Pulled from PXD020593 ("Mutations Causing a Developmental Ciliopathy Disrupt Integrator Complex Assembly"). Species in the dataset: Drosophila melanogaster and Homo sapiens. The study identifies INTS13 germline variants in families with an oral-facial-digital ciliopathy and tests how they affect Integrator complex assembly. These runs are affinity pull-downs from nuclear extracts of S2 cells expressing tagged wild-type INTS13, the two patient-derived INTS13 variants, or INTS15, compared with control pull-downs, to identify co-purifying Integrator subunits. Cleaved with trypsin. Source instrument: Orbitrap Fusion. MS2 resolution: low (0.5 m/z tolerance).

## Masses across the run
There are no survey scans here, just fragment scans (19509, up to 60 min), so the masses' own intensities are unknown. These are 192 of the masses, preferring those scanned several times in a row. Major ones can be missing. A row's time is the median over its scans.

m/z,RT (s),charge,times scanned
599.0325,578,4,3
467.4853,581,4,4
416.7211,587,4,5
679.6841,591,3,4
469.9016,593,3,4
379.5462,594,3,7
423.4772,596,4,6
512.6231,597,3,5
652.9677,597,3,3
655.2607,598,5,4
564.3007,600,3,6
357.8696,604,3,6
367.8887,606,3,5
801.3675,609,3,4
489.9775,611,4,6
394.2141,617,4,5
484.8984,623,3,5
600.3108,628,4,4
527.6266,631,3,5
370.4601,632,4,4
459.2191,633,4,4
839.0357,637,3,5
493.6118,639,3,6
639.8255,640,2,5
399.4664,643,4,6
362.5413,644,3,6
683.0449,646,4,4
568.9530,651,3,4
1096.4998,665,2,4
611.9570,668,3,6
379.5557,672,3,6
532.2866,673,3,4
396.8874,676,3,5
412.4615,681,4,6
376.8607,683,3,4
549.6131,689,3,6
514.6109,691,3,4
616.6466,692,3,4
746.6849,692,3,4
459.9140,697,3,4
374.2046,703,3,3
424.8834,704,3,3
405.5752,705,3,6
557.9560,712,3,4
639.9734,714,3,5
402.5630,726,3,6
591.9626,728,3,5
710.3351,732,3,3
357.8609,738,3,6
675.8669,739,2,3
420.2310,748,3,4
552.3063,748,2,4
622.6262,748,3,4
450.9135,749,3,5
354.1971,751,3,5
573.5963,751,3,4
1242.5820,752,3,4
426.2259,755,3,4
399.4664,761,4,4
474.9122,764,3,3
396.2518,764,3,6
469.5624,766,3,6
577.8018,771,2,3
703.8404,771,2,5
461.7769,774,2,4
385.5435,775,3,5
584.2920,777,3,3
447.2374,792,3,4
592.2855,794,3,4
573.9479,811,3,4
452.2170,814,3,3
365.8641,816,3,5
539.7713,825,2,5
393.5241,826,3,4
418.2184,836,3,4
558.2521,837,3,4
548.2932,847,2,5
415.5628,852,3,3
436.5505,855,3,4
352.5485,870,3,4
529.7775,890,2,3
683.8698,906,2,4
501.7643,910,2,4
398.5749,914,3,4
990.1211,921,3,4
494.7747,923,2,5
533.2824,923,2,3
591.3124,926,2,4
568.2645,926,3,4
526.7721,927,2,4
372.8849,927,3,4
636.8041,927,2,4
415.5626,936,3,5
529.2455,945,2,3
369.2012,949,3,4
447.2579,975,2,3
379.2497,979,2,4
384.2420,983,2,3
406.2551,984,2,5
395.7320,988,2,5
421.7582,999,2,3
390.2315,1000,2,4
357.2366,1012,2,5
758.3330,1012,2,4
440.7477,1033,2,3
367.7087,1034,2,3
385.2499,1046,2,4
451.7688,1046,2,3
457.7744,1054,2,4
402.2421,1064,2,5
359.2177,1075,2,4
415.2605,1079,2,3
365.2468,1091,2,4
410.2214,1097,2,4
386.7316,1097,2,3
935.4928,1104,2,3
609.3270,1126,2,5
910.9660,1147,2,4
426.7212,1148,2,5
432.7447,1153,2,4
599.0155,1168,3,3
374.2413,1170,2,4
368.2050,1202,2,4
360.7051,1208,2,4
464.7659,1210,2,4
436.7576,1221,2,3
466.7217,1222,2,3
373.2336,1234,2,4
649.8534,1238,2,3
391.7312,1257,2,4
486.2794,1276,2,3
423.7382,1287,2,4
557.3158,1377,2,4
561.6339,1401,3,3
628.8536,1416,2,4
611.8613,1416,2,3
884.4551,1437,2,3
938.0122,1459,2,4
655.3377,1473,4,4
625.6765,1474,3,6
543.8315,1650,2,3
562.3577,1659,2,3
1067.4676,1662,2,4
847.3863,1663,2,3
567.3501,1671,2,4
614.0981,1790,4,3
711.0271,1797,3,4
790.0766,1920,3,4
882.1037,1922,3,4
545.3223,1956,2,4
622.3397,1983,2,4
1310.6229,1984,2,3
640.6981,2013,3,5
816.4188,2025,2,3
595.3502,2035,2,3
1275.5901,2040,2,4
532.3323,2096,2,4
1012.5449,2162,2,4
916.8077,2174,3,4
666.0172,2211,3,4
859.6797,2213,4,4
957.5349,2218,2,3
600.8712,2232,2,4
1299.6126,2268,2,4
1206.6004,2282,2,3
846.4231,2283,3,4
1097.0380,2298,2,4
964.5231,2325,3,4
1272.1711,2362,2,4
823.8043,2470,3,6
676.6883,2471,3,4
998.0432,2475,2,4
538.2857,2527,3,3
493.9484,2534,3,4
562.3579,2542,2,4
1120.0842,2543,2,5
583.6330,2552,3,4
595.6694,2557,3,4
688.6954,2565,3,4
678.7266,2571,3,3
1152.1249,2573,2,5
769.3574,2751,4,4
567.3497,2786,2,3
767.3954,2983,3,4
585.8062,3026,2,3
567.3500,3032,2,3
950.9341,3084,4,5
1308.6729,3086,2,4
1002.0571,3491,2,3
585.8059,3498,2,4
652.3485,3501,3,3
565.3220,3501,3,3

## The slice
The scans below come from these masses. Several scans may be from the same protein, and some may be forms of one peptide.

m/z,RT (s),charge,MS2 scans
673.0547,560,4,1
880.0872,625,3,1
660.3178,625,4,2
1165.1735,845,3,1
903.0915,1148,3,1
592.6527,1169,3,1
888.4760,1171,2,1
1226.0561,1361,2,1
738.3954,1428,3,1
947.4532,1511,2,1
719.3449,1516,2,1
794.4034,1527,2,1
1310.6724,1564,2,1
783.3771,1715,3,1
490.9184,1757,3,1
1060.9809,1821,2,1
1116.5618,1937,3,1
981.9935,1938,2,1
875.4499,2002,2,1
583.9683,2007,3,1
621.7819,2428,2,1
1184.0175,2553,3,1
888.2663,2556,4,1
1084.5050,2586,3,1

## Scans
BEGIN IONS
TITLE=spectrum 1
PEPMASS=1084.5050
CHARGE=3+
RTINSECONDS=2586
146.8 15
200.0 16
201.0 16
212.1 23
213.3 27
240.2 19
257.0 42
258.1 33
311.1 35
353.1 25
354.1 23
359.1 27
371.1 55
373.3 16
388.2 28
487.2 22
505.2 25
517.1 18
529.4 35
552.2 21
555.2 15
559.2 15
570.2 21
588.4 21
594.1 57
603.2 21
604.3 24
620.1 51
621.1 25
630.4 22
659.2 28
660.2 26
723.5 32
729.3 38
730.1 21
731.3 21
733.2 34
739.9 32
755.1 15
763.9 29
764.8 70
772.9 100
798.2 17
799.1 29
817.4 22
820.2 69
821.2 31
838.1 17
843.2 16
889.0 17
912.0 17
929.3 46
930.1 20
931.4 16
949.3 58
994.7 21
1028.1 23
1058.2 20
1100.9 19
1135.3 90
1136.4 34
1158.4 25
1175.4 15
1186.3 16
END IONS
Fragment assignments:
y4 505.2
y5 +D 620.1
y6 +L 733.2
y7 +S 820.2
y8 +E 949.3
y9 +W 1135.3
b2 +QQ 257.0
b3 +N 371.1
b6 +PTC[Carbamidomethyl] 729.3
b8 +SL 929.3
b10 +EQ 1186.3
b13²⁺ +MQV 772.9
b3-H2O 353.1
b13-H2O²⁺ 763.9
a10 1158.4
b7-H2O or y13²⁺ 798.2
y5 13C 621.1
b6 13C 730.1
y7 13C 821.2
b8 13C 930.1
y9 13C 1136.4
Peptide call: QQNPTC[Carbamidomethyl]SLEQMQVIVQTMWESLDETQK 0.99
From: LP01188p (Tox4, Q9W0D2, Drosophila melanogaster)

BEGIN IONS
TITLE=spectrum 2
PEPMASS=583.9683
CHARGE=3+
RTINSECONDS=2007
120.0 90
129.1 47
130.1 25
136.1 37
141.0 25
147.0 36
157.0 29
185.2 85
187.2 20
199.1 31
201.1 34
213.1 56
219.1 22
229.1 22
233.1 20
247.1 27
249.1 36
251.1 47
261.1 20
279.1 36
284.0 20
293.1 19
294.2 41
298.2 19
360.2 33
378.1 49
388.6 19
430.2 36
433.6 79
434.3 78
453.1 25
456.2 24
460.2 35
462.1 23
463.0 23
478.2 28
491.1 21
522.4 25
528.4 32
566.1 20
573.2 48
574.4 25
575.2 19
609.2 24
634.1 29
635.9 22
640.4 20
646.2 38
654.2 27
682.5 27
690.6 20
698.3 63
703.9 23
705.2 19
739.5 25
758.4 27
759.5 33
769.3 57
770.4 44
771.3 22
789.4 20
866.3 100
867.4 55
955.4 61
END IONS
Fragment assignments:
y1 +K 147.0
y2 +F 294.2
y4 +AI 478.2
y6 +GY 698.3
y7 +A 769.3
y8 +P 866.3
y8²⁺ 433.6
b2 +MF 279.1
b3 +V 378.1
b5 +LY 654.2
y1-H2O 129.1
b2-H2O 261.1
a2 251.1
b4 or b8²⁺ 491.1
immonium F 120.0
immonium Y 136.1
y8 13C 867.4
Peptide call: MFVLYETPAGYAIFK 0.99
From: Nucleolar protein 58 (nop5, Q9VM69, Drosophila melanogaster)

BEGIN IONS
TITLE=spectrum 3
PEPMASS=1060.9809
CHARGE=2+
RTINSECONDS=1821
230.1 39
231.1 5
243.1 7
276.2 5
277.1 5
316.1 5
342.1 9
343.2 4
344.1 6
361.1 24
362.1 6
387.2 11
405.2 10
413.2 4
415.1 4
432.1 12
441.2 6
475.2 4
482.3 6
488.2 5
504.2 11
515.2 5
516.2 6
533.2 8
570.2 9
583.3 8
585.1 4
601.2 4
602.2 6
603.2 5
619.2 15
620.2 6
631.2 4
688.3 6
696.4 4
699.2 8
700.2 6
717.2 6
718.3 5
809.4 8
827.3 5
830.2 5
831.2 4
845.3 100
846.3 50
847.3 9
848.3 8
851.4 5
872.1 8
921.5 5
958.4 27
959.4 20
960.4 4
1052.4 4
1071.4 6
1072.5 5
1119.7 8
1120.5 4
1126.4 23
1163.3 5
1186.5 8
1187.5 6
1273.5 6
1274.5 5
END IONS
Fragment assignments:
y2 +EK 276.2
y3 +E 405.2
y4 +V 504.2
y5 +D 619.2
y7 +PE 845.3
y8 +L 958.4
y10 +DI 1186.5
y11 +S 1273.5
b2 +DN 230.1
b3 +M 361.1
b4 +A 432.1
b5 +T 533.2
b6 +S 620.2
b8 +DL 848.3
b11 +SDI 1163.3
y3-H2O 387.2
y5-H2O 601.2
y7-H2O 827.3
b3-NH3 344.1
b4-NH3 415.1
b5-H2O 515.2
b5-NH3 516.2
b7-H2O 717.2
b8-H2O 830.2
b3 13C 362.1
y7 13C 846.3
y8 13C 959.4
y10 13C 1187.5
y11 13C 1274.5
Peptide call: DNMATSDLSDILPEDVEEK 0.99
From: Nucleolar protein 58 (nop5, Q9VM69, Drosophila melanogaster)

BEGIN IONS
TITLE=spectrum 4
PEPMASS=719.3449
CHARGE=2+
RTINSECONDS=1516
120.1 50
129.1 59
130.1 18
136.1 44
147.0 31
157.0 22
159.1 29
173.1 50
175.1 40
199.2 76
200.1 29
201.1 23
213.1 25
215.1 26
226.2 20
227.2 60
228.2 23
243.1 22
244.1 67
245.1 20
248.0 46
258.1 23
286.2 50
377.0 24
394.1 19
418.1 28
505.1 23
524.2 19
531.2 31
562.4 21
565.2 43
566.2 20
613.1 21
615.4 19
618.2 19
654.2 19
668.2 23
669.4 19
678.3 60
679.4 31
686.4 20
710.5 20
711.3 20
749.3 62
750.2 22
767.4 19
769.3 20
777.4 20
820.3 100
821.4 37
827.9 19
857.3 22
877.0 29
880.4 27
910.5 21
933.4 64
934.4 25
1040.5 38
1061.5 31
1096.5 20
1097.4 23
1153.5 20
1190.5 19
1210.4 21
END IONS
Fragment assignments:
y1 +R 175.1
y3 +NE 418.1
y4 +F 565.2
y5 +L 678.3
y6 +A 749.3
y7 +A 820.3
y8 +L 933.4
y9 +Q 1061.5
y9²⁺ 531.2
y10 +E 1190.5
b2 +SC[Carbamidomethyl] 248.0
b3 +E 377.0
b4 +Q 505.1
b5 +L 618.2
y1-H2O 157.0
precursor-H2O²⁺ 710.5
immonium F 120.1
y4 13C 566.2
y5 13C 679.4
y6 13C 750.2
y7 13C 821.4
y8 13C 934.4
Peptide call: SC[Carbamidomethyl]EQLAALFNER 0.99
From: Mediator of RNA polymerase II transcription subunit 25 (MED25, Q9VDR1, Drosophila melanogaster)

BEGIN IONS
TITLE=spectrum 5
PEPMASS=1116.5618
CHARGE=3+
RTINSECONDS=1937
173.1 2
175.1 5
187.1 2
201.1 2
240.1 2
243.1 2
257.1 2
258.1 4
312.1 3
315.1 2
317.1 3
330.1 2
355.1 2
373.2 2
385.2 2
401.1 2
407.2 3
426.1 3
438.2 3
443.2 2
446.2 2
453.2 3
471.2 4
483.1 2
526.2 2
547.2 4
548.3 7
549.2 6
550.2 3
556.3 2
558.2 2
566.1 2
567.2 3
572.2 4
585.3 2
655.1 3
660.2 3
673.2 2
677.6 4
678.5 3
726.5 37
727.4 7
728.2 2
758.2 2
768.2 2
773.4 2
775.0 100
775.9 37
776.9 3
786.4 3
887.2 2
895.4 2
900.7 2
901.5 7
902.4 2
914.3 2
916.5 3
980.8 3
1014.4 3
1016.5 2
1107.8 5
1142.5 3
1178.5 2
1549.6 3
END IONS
Fragment assignments:
y1 +R 175.1
y3 +AA 317.1
y4 +E 446.2
y5 +T 547.2
y6 +L 660.2
y7 +L 773.4
y8 +Q 901.5
y13²⁺ 726.5
y14²⁺ +P 775.0
b2 +LE 243.1
b3 +S 330.1
b5 +VE 558.2
b6 +D 673.2
b7 +L 786.4
b8 +Q 914.3
b3-H2O 312.1
y8 13C 902.4
Peptide call: LESVEDLQQSVDAQQEPPPDQIQLLTEAAR 0.99
From: LP01188p (Tox4, Q9W0D2, Drosophila melanogaster)

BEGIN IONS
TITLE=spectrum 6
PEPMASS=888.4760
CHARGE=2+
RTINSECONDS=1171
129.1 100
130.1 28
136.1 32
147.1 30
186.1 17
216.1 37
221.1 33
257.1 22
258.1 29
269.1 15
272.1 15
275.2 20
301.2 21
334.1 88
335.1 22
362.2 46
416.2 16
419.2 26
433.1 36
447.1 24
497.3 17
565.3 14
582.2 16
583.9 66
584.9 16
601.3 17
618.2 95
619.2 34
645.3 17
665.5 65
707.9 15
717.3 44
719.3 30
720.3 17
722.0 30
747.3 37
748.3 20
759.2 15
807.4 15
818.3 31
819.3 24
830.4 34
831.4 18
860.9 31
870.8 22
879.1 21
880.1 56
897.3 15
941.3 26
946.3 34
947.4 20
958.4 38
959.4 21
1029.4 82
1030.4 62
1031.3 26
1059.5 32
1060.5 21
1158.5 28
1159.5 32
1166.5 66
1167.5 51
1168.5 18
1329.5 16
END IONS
Fragment assignments:
y1 +K 147.1
y2 +Q 275.2
y3 +S 362.2
y4 +A 433.1
y6 +GQ 618.2
y7 +V 717.3
y8 +L 830.4
y9 +Q 958.4
y10 +A 1029.4
y11 +H 1166.5
y11²⁺ 583.9
y12 +Y 1329.5
y12²⁺ 665.5
y13²⁺ +I 722.0
b2 +YG 221.1
b3 +L 334.1
b4 +I 447.1
b6 +YH 747.3
b7 +A 818.3
b8 +Q 946.3
b9 +L 1059.5
b10 +V 1158.5
b13²⁺ +GQA 707.9
y1-H2O 129.1
y2-H2O 257.1
y2-NH3 258.1
y6-NH3 601.3
y9-NH3 941.3
a4 419.2
a5 582.2
a6 719.3
y4-NH3 or y8²⁺ 416.2
y6 13C 619.2
b6 13C 748.3
y8 13C 831.4
b8 13C 947.4
y9 13C 959.4
y10 13C 1030.4
b9 13C 1060.5
y11 13C 1167.5
Peptide call: YGLIYHAQLVGQASQK 0.99
From: Nucleolar protein 58 (nop5, Q9VM69, Drosophila melanogaster)

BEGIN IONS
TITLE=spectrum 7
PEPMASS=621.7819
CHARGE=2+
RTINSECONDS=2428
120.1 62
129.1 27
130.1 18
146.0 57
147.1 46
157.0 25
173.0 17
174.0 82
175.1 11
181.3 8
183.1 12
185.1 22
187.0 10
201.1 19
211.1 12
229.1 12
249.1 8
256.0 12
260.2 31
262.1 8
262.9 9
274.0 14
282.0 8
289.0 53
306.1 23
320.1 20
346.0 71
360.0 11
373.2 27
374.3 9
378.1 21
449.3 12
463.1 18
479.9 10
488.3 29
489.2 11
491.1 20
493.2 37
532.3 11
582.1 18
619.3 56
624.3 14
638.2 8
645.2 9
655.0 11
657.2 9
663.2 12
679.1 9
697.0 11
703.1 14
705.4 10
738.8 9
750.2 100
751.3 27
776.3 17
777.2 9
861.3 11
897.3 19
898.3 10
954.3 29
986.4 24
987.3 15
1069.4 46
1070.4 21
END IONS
Fragment assignments:
y1 +K 147.1
y2 +I 260.2
y3 +I 373.2
y4 +D 488.3
y5 +M 619.3
y6 +M 750.2
y7 +F 897.3
y7²⁺ 449.3
y8 +G 954.3
y9 +D 1069.4
b1 +[Acetyl]-M 174.0
b2 +D 289.0
b3 +G 346.0
b4 +F 493.2
y1-H2O 129.1
a1 146.0
immonium F 120.1
y3 13C 374.3
y4 13C 489.2
y6 13C 751.3
y7 13C 898.3
y9 13C 1070.4
Peptide call: [Acetyl]-MDGFMMDIIK 0.99
From: Coatomer subunit zeta (zetaCOP-RA, D2NUJ2, Drosophila melanogaster)

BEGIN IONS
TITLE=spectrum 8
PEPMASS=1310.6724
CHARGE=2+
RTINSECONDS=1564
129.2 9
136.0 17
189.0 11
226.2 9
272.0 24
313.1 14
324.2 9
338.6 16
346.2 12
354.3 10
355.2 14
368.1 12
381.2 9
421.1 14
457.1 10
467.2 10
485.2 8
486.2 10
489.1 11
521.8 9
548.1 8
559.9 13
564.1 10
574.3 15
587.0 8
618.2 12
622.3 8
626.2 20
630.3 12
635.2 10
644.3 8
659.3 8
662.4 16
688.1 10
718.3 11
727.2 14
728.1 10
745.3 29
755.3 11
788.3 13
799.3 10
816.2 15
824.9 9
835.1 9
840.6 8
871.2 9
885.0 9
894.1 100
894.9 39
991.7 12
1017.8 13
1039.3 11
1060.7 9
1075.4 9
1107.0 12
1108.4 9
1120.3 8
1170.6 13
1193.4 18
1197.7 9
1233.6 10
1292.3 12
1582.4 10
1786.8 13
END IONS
Fragment assignments:
y2 +PR 272.0
y4 +YI 548.1
y13 1193.4
y20 1786.8
y20²⁺ 894.1
b6 662.4
y3-NH3 368.1
y6-NH3 659.3
b5-NH3 574.3
b6-H2O 644.3
b8-H2O 816.2
b7-H2O or y7-H2O 745.3
immonium Y 136.0
Peptide call: QLYSVATAPPGTAVAAASGGSSGAYIPR 0.90
From: Activator protein 4 (crp, Q9V406, Drosophila melanogaster)

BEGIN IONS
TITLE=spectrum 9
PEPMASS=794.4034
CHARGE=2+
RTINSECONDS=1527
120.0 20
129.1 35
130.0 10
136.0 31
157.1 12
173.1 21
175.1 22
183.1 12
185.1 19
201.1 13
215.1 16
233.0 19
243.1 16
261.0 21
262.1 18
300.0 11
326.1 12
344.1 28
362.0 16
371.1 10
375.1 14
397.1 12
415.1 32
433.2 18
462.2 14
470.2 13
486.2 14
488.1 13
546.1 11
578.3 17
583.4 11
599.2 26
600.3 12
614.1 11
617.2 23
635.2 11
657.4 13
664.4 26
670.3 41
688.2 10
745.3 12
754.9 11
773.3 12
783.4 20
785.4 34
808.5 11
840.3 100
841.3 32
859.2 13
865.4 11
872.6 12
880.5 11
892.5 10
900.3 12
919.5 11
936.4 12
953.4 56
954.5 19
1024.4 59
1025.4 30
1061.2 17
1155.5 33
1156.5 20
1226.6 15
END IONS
Fragment assignments:
y1 +R 175.1
y3 +LS 375.1
y4 +S 462.2
y5 +H 599.2
y6 +A 670.3
y7 +L 783.4
y8 +G 840.3
y9 +L 953.4
y10 +A 1024.4
y11 +M 1155.5
y11²⁺ 578.3
y12 +A 1226.6
y12²⁺ 614.1
y13²⁺ +T 664.4
b2 +EM 261.0
b3 +T 362.0
b4 +A 433.2
b6 +MA 635.2
y1-H2O 157.1
y9-NH3 936.4
b2-H2O 243.1
b3-H2O 344.1
b4-H2O 415.1
b5-H2O 546.1
b6-H2O 617.2
b9-H2O 900.3
a2 233.0
precursor-H2O²⁺ 785.4
y5 13C 600.3
y8 13C 841.3
y9 13C 954.5
y10 13C 1025.4
y11 13C 1156.5
Peptide call: EMTAMALGLAHSLSR 0.99
From: Nucleolar protein 58 (nop5, Q9VM69, Drosophila melanogaster)

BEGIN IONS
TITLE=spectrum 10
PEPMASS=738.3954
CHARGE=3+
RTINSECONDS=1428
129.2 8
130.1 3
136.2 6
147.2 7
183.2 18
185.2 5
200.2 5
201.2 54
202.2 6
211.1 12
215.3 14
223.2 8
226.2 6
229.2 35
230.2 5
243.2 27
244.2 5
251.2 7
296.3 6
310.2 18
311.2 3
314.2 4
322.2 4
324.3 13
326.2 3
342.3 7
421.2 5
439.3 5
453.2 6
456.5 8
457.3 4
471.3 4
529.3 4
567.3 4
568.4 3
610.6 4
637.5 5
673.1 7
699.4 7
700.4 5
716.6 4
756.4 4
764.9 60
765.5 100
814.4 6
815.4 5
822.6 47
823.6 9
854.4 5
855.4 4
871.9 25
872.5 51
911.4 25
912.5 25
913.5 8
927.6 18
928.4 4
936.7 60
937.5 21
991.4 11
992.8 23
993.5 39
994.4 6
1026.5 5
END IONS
Fragment assignments:
y1 +K 147.2
y2 +Y 310.2
y3 +E 439.3
y4 +Q 567.3
y8 991.4
y11²⁺ +GPK 637.5
y12²⁺ +A 673.1
y13²⁺ +S 716.6
y14²⁺ +P 764.9
y15²⁺ +D 822.6
y16²⁺ +V 871.9
y17²⁺ +E 936.7
y18²⁺ +I 993.5
b2 +EV 229.2
b3 +I 342.3
b4 +E 471.3
y1-H2O 129.2
y3-H2O 421.2
y17-H2O²⁺ 927.6
b2-H2O 211.1
b3-H2O 324.3
b4-H2O 453.2
a2 201.2
a3 314.2
immonium Y 136.2
Peptide call: EVIEVDPSAGPKPLTIQEYK 0.99
From: ORF1 (sORF, Q8I7Q4, Drosophila melanogaster)

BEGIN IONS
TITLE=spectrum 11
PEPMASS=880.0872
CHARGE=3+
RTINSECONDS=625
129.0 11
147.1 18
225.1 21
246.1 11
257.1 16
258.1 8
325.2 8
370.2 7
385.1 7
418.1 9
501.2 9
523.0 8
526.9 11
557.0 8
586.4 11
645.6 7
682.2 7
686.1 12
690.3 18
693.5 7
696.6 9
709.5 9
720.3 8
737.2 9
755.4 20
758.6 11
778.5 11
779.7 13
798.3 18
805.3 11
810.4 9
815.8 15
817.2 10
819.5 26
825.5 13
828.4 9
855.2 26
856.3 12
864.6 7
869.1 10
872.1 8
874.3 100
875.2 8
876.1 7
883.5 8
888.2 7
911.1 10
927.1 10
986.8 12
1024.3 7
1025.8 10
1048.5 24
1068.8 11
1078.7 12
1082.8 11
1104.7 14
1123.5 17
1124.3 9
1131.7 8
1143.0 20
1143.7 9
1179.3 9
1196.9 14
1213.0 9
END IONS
Fragment assignments:
y1 +K 147.1
y2 +V 246.1
y9²⁺ 501.2
y13²⁺ 758.6
y20²⁺ 1143.0
b2 +HS 225.1
b9 1024.3
b10 +V 1123.5
b11³⁺ +K 418.1
b12²⁺ +K 690.3
b14²⁺ +EE 819.5
b21²⁺ 1196.9
y1-H2O 129.0
b14-H2O²⁺ 810.4
a7 or b21³⁺ 798.3
precursor-H2O³⁺ 874.3
b10 13C 1124.3
Peptide call: HSESEQQTPVKKEEPAEEEAEVK 0.90
From: Nucleolar protein 58 (nop5, Q9VM69, Drosophila melanogaster)

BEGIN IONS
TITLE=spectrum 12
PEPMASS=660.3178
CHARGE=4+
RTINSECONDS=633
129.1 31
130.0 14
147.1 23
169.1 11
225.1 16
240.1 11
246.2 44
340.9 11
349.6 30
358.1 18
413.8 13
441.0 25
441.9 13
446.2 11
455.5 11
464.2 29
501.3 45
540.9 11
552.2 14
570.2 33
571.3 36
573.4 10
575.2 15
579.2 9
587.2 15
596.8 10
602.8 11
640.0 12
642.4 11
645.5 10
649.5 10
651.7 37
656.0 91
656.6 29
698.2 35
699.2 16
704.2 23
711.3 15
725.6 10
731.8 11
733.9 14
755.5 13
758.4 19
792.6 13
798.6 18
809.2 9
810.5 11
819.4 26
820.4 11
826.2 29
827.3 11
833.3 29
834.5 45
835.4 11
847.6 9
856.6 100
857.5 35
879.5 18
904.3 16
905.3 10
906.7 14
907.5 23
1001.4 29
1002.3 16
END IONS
Same neutral mass as scan 11, at another charge and at about the same time. Recurring here: scan 11's b2, b14²⁺, y1, y2, y9²⁺ and y13²⁺.
Fragment assignments:
y1 +K 147.1
y2 +V 246.2
y4 +AE 446.2
y5 +E 575.2
y6 +E 704.2
y7 +E 833.3
y8 +A 904.3
y9 +P 1001.4
y9²⁺ 501.3
y13²⁺ 758.4
y15²⁺ +PV 856.6
y15³⁺ 571.3
y22³⁺ 834.5
b2 +HS 225.1
b5 +ESE 570.2
b6 +Q 698.2
b6²⁺ 349.6
b7 +Q 826.2
b7²⁺ 413.8
b8²⁺ +T 464.2
b14²⁺ 819.4
y1-H2O 129.1
y3-NH3 358.1
b7-NH3 809.2
b14-H2O²⁺ 810.5
precursor-H2O⁴⁺ 656.0
b6 13C 699.2
b7 13C 827.3
y8 13C 905.3
y9 13C 1002.3
Peptide call: HSESEQQTPVKKEEPAEEEAEVK 0.99
From: Nucleolar protein 58 (nop5, Q9VM69, Drosophila melanogaster)

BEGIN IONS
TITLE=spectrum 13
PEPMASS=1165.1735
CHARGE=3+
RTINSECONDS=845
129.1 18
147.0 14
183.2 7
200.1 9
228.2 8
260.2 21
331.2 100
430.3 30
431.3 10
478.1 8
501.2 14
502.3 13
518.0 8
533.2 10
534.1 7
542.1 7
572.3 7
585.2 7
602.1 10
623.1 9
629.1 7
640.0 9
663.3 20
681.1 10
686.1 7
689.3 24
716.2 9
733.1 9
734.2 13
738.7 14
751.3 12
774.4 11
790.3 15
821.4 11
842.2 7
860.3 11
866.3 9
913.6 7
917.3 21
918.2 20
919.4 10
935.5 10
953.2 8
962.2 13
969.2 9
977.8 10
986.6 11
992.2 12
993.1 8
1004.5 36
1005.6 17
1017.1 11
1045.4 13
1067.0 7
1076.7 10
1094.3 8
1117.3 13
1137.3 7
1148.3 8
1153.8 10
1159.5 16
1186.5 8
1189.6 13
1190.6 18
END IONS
Fragment assignments:
y1 +K 147.0
y2 +I 260.2
y3 +A 331.2
y4 +V 430.3
y5 +A 501.2
y7 +ST 689.3
y9 +GN 860.3
y10 +G 917.3
y11 +S 1004.5
y13 +NA 1189.6
b7 751.3
b21²⁺ 913.6
y1-H2O 129.1
b5-H2O 533.2
b6-NH3 663.3
b7-NH3 734.2
b8-H2O 790.3
a2 200.1
y4 13C 431.3
y11 13C 1005.6
Peptide call: QVGEHEAGGSGDGGGTNSGGNYNDSNASGGNSTAVAIK 0.90
From: Activator protein 4 (crp, Q9V406, Drosophila melanogaster)

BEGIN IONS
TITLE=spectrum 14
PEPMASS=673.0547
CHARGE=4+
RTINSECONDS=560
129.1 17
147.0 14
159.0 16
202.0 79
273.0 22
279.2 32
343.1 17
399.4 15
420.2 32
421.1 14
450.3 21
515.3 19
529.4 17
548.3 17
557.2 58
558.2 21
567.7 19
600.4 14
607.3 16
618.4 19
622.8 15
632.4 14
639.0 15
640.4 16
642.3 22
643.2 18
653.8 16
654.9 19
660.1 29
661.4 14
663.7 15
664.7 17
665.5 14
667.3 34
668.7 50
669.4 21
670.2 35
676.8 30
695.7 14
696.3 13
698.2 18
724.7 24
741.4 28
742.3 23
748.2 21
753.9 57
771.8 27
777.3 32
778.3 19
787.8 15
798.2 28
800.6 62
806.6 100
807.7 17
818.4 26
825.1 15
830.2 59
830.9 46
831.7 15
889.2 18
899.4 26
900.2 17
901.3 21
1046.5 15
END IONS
Fragment assignments:
y4 420.2
y5 +H 557.2
y5²⁺ 279.2
y6 +L 670.2
y8 +TQ 899.4
y8²⁺ 450.3
y9 +F 1046.5
y14²⁺ 741.4
y22³⁺ 753.9
y23³⁺ +A 777.3
y24³⁺ +S 806.6
y25³⁺ +A 830.2
b2 +SN 202.0
b3 +A 273.0
precursor-H2O⁴⁺ 668.7
y5 13C 558.2
y8 13C 900.2
Peptide call: SNASASSGHGNHTSSSSSFTQLHSSAR 0.99
From: SD01194p (Q058R5, Drosophila melanogaster)

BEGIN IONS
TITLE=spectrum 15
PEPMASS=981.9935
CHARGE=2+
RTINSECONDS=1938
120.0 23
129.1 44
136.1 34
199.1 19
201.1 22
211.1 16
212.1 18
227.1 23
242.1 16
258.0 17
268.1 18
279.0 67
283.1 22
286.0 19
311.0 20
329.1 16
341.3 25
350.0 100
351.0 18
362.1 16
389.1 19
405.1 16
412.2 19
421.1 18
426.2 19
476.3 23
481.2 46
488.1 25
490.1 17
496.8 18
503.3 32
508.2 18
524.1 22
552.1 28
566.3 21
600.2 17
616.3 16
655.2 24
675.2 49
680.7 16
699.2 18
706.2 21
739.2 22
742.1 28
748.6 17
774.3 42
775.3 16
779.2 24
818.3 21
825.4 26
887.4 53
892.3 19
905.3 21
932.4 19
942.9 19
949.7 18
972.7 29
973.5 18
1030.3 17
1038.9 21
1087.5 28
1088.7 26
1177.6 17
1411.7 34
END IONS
Fragment assignments:
y5 503.3
y7 +GD 675.2
y8 +V 774.3
y9 +L 887.4
y11 +TV 1087.5
y14 +PNL 1411.7
b2 +M[Oxidation]M 279.0
b3 +A 350.0
b4 +M 481.2
b5 +A 552.1
y3-NH3 286.0
y6-H2O 600.2
a1 120.0
a5 524.1
b3 13C 351.0
y8 13C 775.3
Peptide call: M[Oxidation]MAMAPNLTVLVGDTVGAR 0.55; else MM[Oxidation]AMAPNLTVLVGDTVGAR 0.45
Too few site-determining ions to place the modification firmly.
From: Nucleolar protein 58 (nop5, Q9VM69, Drosophila melanogaster)

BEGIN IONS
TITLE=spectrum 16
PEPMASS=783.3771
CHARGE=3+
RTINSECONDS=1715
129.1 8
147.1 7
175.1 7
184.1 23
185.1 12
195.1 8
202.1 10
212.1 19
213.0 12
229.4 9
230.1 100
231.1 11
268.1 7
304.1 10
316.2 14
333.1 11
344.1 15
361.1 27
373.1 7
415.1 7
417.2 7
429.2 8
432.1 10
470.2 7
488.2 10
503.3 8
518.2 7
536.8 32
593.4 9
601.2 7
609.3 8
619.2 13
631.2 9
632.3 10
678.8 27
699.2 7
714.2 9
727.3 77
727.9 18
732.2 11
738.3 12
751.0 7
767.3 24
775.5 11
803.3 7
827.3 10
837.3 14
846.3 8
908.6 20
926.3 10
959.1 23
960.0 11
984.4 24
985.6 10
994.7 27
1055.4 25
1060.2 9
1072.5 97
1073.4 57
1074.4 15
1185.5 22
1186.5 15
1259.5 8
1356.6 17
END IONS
Compared with scan 3, this peptide measures about 227.16 Da heavier. The peaks in common include scan 3's b2, b3 and b4. Moved by the same mass: scan 3's y2 to 503.3 (y4 here), y3 to 632.3 (y5 here), y5 to 846.3 (y7 here), y7 to 1072.5 (y9 here), y8 to 1185.5 (y10 here).
Fragment assignments:
y1 +K 147.1
y4 +EKV 503.3
y5 +E 632.3
y7 +DV 846.3
y8²⁺ +E 488.2
y9 +P 1072.5
y9²⁺ 536.8
y10 +L 1185.5
y10²⁺ 593.4
y13²⁺ +SDI 751.0
y16²⁺ +SDL 908.6
y17²⁺ +T 959.1
y18²⁺ +A 994.7
y19²⁺ +M 1060.2
b2 +DN 230.1
b3 +M 361.1
b4 +A 432.1
y1-H2O 129.1
y9-NH3 1055.4
b2-H2O 212.1
b3-NH3 344.1
b4-NH3 415.1
b12-NH3 1259.5
a2 202.1
a3 333.1
y9 13C 1073.4
y10 13C 1186.5
Peptide call: DNMATSDLSDILPEDVEEKVK 0.99
From: Nucleolar protein 58 (nop5, Q9VM69, Drosophila melanogaster)

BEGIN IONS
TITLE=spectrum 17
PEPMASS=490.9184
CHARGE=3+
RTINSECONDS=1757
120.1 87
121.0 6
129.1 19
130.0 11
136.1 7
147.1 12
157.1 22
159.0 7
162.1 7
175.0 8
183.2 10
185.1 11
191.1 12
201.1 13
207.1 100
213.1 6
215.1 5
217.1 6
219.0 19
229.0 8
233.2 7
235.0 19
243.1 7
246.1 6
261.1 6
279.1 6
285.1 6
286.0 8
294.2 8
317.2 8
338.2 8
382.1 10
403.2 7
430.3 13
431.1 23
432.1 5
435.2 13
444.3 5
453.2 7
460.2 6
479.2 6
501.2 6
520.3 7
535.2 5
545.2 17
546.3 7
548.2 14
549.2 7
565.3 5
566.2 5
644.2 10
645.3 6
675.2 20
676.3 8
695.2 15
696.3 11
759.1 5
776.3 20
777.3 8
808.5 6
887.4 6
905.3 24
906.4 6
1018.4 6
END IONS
Fragment assignments:
y1 +K 147.1
y2 +F 294.2
y3 +H 431.1
y5 +PF 675.2
y5²⁺ 338.2
y6 +T 776.3
y7 +E 905.3
y8 +I 1018.4
y9²⁺ +A 545.2
b2 +SF 235.0
b3 +F 382.1
b5 +AI 566.2
b6 +E 695.2
y7-H2O 887.4
b2-H2O 217.1
b5-H2O 548.2
a2 207.1
immonium F 120.1
y3 13C 432.1
y5 13C 676.3
y6 13C 777.3
y7 13C 906.4
Peptide call: SFFAIETPFHFK 0.99
From: Zinc finger CCHC domain-containing protein 7 (Zcchc7, Q9VVA9, Drosophila melanogaster)

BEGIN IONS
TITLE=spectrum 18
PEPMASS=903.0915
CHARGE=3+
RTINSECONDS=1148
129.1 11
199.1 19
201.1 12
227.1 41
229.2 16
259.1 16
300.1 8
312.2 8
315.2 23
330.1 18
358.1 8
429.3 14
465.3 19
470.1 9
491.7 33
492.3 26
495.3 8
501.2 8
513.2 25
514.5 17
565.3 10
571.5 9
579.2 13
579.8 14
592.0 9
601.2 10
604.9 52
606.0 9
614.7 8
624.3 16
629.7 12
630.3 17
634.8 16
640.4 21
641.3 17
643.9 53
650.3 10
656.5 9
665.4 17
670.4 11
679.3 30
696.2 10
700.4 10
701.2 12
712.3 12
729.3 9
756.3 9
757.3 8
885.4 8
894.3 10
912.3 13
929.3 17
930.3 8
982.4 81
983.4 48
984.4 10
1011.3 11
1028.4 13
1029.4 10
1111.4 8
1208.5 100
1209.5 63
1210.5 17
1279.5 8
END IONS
Fragment assignments:
y3 +PAK 315.2
y5 +PT 513.2
y6 +Q 641.3
y7 +D 756.3
y8 +E 885.4
y9 +P 982.4
y9²⁺ 491.7
y10 +E 1111.4
y11 +P 1208.5
y11²⁺ 604.9
y12 +A 1279.5
y12²⁺ 640.4
b4 501.2
b5 +E 630.3
b6 +V 729.3
b8 +EA 929.3
b8²⁺ 465.3
b9 +V 1028.4
b10²⁺ +E 579.2
b11²⁺ +E 643.9
b12²⁺ +A 679.3
y2-NH3 201.1
y5-H2O 495.3
y6-NH3 624.3
y6-H2O²⁺ 312.2
b6-NH3 712.3
b9-NH3 1011.3
b12-H2O²⁺ 670.4
a2 229.2
a6 701.2
b2²⁺ or y1-H2O 129.1
b8-NH3 or b17²⁺ 912.3
b8 13C 930.3
y9 13C 983.4
b9 13C 1029.4
y11 13C 1209.5
Peptide call: QKDEEVEAVEEAAAPEPEDQPTPAK 0.99
From: Nucleolar protein 58 (nop5, Q9VM69, Drosophila melanogaster)

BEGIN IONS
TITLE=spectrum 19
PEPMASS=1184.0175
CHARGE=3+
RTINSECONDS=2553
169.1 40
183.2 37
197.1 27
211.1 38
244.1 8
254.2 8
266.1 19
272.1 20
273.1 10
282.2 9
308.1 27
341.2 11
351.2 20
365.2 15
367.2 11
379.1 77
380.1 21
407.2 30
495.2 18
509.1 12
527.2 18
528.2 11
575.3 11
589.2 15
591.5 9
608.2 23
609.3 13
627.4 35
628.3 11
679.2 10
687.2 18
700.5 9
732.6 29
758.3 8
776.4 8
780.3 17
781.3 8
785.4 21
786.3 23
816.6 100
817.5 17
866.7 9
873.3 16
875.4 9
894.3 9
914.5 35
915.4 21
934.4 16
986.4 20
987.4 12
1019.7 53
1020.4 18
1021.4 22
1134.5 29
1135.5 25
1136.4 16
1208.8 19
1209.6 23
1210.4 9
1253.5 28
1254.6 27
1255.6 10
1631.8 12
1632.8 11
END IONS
Fragment assignments:
y2 +PR 272.1
y6 687.2
y7 +V 786.3
y8 +S 873.3
y9 +L 986.4
y12 +PAV 1253.5
y12²⁺ 627.4
y16 1631.8
y16²⁺ 816.6
y18²⁺ +PV 914.5
y20²⁺ +PL 1019.7
y24²⁺ 1208.8
b6 527.2
b9 +PGV 780.3
b11 +IQ 1021.4
b12 +I 1134.5
y2-H2O 254.2
b4-H2O 351.2
b6-H2O 509.1
b10-H2O 875.4
b8²⁺ or a4 341.2
b9 13C 781.3
y9 13C 987.4
b12 13C 1135.5
y12 13C 1254.6
y16 13C 1632.8
Peptide call: ISPASAPGVIQIPAPIPLPVPAPIPAVLSVSEAQPR 0.90
From: SD01194p (Q058R5, Drosophila melanogaster)

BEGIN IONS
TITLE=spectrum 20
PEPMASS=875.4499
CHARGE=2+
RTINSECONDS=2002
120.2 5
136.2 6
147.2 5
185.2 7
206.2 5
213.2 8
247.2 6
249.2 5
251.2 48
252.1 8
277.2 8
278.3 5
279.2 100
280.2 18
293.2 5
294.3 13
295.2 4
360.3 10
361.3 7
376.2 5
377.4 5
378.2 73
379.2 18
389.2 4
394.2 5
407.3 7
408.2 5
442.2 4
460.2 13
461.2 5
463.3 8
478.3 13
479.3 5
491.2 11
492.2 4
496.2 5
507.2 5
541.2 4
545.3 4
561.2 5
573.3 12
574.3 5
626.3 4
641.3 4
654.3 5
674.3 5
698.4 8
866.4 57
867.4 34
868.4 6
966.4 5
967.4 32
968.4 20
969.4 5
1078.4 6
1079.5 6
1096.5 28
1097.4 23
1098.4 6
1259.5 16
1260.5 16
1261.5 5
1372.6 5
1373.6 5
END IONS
The same neutral mass as scan 2, at another charge and at about the same time. Recurring here: scan 2's b2, b3, b5, y1, y2, y4 and y6.
Fragment assignments:
y1 +K 147.2
y2 +F 294.3
y3 +I 407.3
y4 +A 478.3
y5 +Y 641.3
y6 +G 698.4
y9 +TPA 967.4
y10 +E 1096.5
y11 +Y 1259.5
y12 +L 1372.6
b2 +MF 279.2
b3 +V 378.2
b4 +L 491.2
b5 +Y 654.3
y2-NH3 277.2
y3-H2O 389.2
y4-H2O 460.2
y10-H2O 1078.4
b3-H2O 360.3
a2 251.2
a4 463.3
a5 626.3
immonium F 120.2
immonium Y 136.2
b3 13C 379.2
y4 13C 479.3
b4 13C 492.2
y9 13C 968.4
y10 13C 1097.4
Peptide call: MFVLYETPAGYAIFK 0.99
From: Nucleolar protein 58 (nop5, Q9VM69, Drosophila melanogaster)

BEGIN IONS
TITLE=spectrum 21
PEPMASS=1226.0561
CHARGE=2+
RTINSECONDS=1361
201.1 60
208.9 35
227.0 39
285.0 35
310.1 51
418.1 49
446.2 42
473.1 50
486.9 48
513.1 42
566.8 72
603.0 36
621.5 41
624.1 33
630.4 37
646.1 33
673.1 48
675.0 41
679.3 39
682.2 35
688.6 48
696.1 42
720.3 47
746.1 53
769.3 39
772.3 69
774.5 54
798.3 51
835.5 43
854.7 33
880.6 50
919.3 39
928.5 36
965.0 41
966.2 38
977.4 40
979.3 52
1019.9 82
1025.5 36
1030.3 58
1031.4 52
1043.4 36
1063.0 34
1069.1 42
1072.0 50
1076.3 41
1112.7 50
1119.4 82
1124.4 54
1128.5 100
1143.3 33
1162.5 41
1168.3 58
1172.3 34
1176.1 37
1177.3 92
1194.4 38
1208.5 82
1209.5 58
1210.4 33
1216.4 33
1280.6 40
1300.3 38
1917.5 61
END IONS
Compared with scan 18, this peptide measures about 256.16 Da lighter. Recurring here: scan 18's y5 and y11. Moved by the same mass: scan 18's b6 to 473.1 (b4 here), b8 to 673.1 (b6 here), b9 to 772.3 (b7 here).
Fragment assignments:
y5 513.1
y11 1208.5
b4 473.1
b6 +EA 673.1
b7 +V 772.3
b9 +EE 1030.3
b11 +AA 1172.3
b2-H2O 227.0
y11 13C 1209.5
Peptide call: DEEVEAVEEAAAPEPEDQPTPAK 0.90
From: Nucleolar protein 58 (nop5, Q9VM69, Drosophila melanogaster)

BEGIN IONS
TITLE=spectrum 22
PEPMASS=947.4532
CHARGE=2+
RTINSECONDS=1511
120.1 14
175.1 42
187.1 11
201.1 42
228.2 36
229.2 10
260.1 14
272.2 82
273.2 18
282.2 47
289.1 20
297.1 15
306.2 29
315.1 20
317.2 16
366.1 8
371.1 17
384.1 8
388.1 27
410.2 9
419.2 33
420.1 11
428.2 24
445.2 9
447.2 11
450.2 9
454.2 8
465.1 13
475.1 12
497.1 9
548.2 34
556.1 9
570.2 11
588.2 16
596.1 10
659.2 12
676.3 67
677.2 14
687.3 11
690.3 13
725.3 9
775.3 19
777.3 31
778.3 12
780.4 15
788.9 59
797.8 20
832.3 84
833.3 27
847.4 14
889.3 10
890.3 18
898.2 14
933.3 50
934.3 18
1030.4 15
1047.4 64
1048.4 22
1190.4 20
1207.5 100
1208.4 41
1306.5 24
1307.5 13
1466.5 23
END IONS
Fragment assignments:
y1 +R 175.1
y2 +M 306.2
y3 +L 419.2
y4 +E 548.2
y5 +Q 676.3
y6 +V 775.3
y7 +G 832.3
y8 +T 933.3
y9 +N 1047.4
y10 +C[Carbamidomethyl] 1207.5
y11 +V 1306.5
y12 +C[Carbamidomethyl] 1466.5
y13²⁺ +Q 797.8
b2 +LS 201.1
b4 +VQ 428.2
b5 +C[Carbamidomethyl] 588.2
b6 +V 687.3
y2-NH3 289.1
y9-NH3 1030.4
y13-H2O²⁺ 788.9
b3-H2O 282.2
b4-H2O 410.2
b5-H2O 570.2
a3 272.2
y5-NH3 or a6 659.2
b7 or y14²⁺ 847.4
y3 13C 420.1
y5 13C 677.2
y7 13C 833.3
y8 13C 934.3
y9 13C 1048.4
y10 13C 1208.4
y11 13C 1307.5
Peptide call: LSVQC[Carbamidomethyl]VC[Carbamidomethyl]NTGVQELMR 0.99
From: Nucleolar protein 58 (nop5, Q9VM69, Drosophila melanogaster)

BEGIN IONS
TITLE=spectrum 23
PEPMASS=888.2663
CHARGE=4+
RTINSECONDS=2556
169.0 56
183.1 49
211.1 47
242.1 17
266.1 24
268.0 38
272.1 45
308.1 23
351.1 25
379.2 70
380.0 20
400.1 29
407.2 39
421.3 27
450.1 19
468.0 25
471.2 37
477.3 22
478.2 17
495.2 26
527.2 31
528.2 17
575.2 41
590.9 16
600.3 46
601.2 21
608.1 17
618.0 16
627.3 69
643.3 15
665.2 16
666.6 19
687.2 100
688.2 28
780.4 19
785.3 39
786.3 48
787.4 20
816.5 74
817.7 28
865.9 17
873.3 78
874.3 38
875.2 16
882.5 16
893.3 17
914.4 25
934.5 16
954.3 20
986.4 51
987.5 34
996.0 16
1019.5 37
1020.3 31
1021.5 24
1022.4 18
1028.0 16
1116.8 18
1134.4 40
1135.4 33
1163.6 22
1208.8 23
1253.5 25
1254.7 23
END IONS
The same neutral mass as scan 19, in a different charge state and at about the same time. The peaks in common include scan 19's y8, y9, y12, y12²⁺, y16²⁺, y18²⁺, y20²⁺ and y24²⁺.
Fragment assignments:
y2 +PR 272.1
y3 +Q 400.1
y4 +A 471.2
y5 +E 600.3
y6 +S 687.2
y7 +V 786.3
y8 +S 873.3
y9 +L 986.4
y12 +PAV 1253.5
y12²⁺ 627.3
y16²⁺ 816.5
y17²⁺ +V 865.9
y18²⁺ +P 914.4
y20²⁺ +PL 1019.5
y24²⁺ 1208.8
b6 527.2
b9 +PGV 780.4
b10 +I 893.3
b12 +QI 1134.4
b2-H2O 183.1
b4-H2O 351.1
y5 13C 601.2
y6 13C 688.2
y7 13C 787.4
y8 13C 874.3
y9 13C 987.5
b12 13C 1135.4
y12 13C 1254.7
Peptide call: ISPASAPGVIQIPAPIPLPVPAPIPAVLSVSEAQPR 0.99
From: SD01194p (Q058R5, Drosophila melanogaster)

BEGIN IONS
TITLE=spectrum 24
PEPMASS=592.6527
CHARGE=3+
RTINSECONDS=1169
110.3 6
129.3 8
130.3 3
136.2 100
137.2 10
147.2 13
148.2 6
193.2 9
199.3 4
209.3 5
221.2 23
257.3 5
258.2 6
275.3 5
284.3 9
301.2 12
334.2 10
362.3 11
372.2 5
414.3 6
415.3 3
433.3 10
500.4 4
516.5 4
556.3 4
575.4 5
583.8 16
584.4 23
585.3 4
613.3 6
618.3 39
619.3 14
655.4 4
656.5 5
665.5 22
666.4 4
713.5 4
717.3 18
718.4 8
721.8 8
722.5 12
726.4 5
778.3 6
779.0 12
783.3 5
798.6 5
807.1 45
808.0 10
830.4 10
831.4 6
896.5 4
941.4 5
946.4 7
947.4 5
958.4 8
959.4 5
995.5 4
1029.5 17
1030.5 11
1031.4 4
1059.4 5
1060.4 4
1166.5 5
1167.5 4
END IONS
Same neutral mass as scan 6, at another charge and at about the same time. Shared peaks include that scan's y6, y7, y8, y10, y11, y11²⁺, y12²⁺ and y13²⁺.
Fragment assignments:
y1 +K 147.2
y2 +Q 275.3
y3 +S 362.3
y4 +A 433.3
y6 +GQ 618.3
y7 +V 717.3
y8 +L 830.4
y10 +AQ 1029.5
y11 +H 1166.5
y11²⁺ 583.8
y12²⁺ +Y 665.5
y13²⁺ +I 721.8
y15²⁺ +GL 807.1
b2 +YG 221.2
b3 +L 334.2
y2-H2O 257.3
y2-NH3 258.2
a2 193.2
immonium Y 136.2
y6 13C 619.3
y7 13C 718.4
y8 13C 831.4
y10 13C 1030.5
y11 13C 1167.5
Peptide call: YGLIYHAQLVGQASQK 0.99
From: Nucleolar protein 58 (nop5, Q9VM69, Drosophila melanogaster)

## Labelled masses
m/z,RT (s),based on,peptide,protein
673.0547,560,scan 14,SNASASSGHGNHTSSSSSFTQLHSSAR,SD01194p (Q058R5)
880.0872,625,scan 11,HSESEQQTPVKKEEPAEEEAEVK,nop5
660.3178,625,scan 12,HSESEQQTPVKKEEPAEEEAEVK,nop5
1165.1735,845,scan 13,QVGEHEAGGSGDGGGTNSGGNYNDSNASGGNSTAVAIK,crp
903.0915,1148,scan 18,QKDEEVEAVEEAAAPEPEDQPTPAK,nop5
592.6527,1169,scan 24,YGLIYHAQLVGQASQK,nop5
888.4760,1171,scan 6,YGLIYHAQLVGQASQK,nop5
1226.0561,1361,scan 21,DEEVEAVEEAAAPEPEDQPTPAK,nop5
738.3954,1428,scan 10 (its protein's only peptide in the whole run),EVIEVDPSAGPKPLTIQEYK,sORF (rests on one peptide)
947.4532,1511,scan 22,LSVQC[Carbamidomethyl]VC[Carbamidomethyl]NTGVQELMR,nop5
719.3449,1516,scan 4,SC[Carbamidomethyl]EQLAALFNER,MED25
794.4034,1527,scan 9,EMTAMALGLAHSLSR,nop5
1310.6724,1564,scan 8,QLYSVATAPPGTAVAAASGGSSGAYIPR,crp
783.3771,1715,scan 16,DNMATSDLSDILPEDVEEKVK,nop5
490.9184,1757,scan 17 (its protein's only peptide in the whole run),SFFAIETPFHFK,Zcchc7 (rests on one peptide)
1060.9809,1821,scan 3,DNMATSDLSDILPEDVEEK,nop5
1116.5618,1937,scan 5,LESVEDLQQSVDAQQEPPPDQIQLLTEAAR,Tox4
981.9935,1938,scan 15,M[Oxidation]MAMAPNLTVLVGDTVGAR (site uncertain),nop5
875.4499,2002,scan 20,MFVLYETPAGYAIFK,nop5
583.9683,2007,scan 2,MFVLYETPAGYAIFK,nop5
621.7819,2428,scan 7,[Acetyl]-MDGFMMDIIK,zetaCOP-RA
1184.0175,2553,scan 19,ISPASAPGVIQIPAPIPLPVPAPIPAVLSVSEAQPR,SD01194p (Q058R5)
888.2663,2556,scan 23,ISPASAPGVIQIPAPIPLPVPAPIPAVLSVSEAQPR,SD01194p (Q058R5)
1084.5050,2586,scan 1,QQNPTC[Carbamidomethyl]SLEQMQVIVQTMWESLDETQK,Tox4

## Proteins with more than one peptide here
- Scans 1 and 5: 2 peptides of LP01188p (Tox4, Q9W0D2, Drosophila melanogaster). These scans cover residues 96-122 and 175-204 of its 250 residues.
- Scans 2, 3, 6, 9, 11, 12, 15, 16, 18, 20, 21, 22 and 24: 10 peptides of Nucleolar protein 58 (nop5, Q9VM69, Drosophila melanogaster). These scans cover residues 1-15, 103-118, 135-149, 216-236, 280-298, 339-354, 445-467 and 478-502 of its 511 residues.
- Scans 8 and 13: 2 peptides of Activator protein 4 (crp, Q9V406, Drosophila melanogaster). These scans cover residues 164-201 and 283-310 of its 631 residues.
- Scans 14, 19 and 23: 2 peptides of SD01194p (Q058R5, Drosophila melanogaster). These scans cover residues 209-244 and 400-426 of its 708 residues.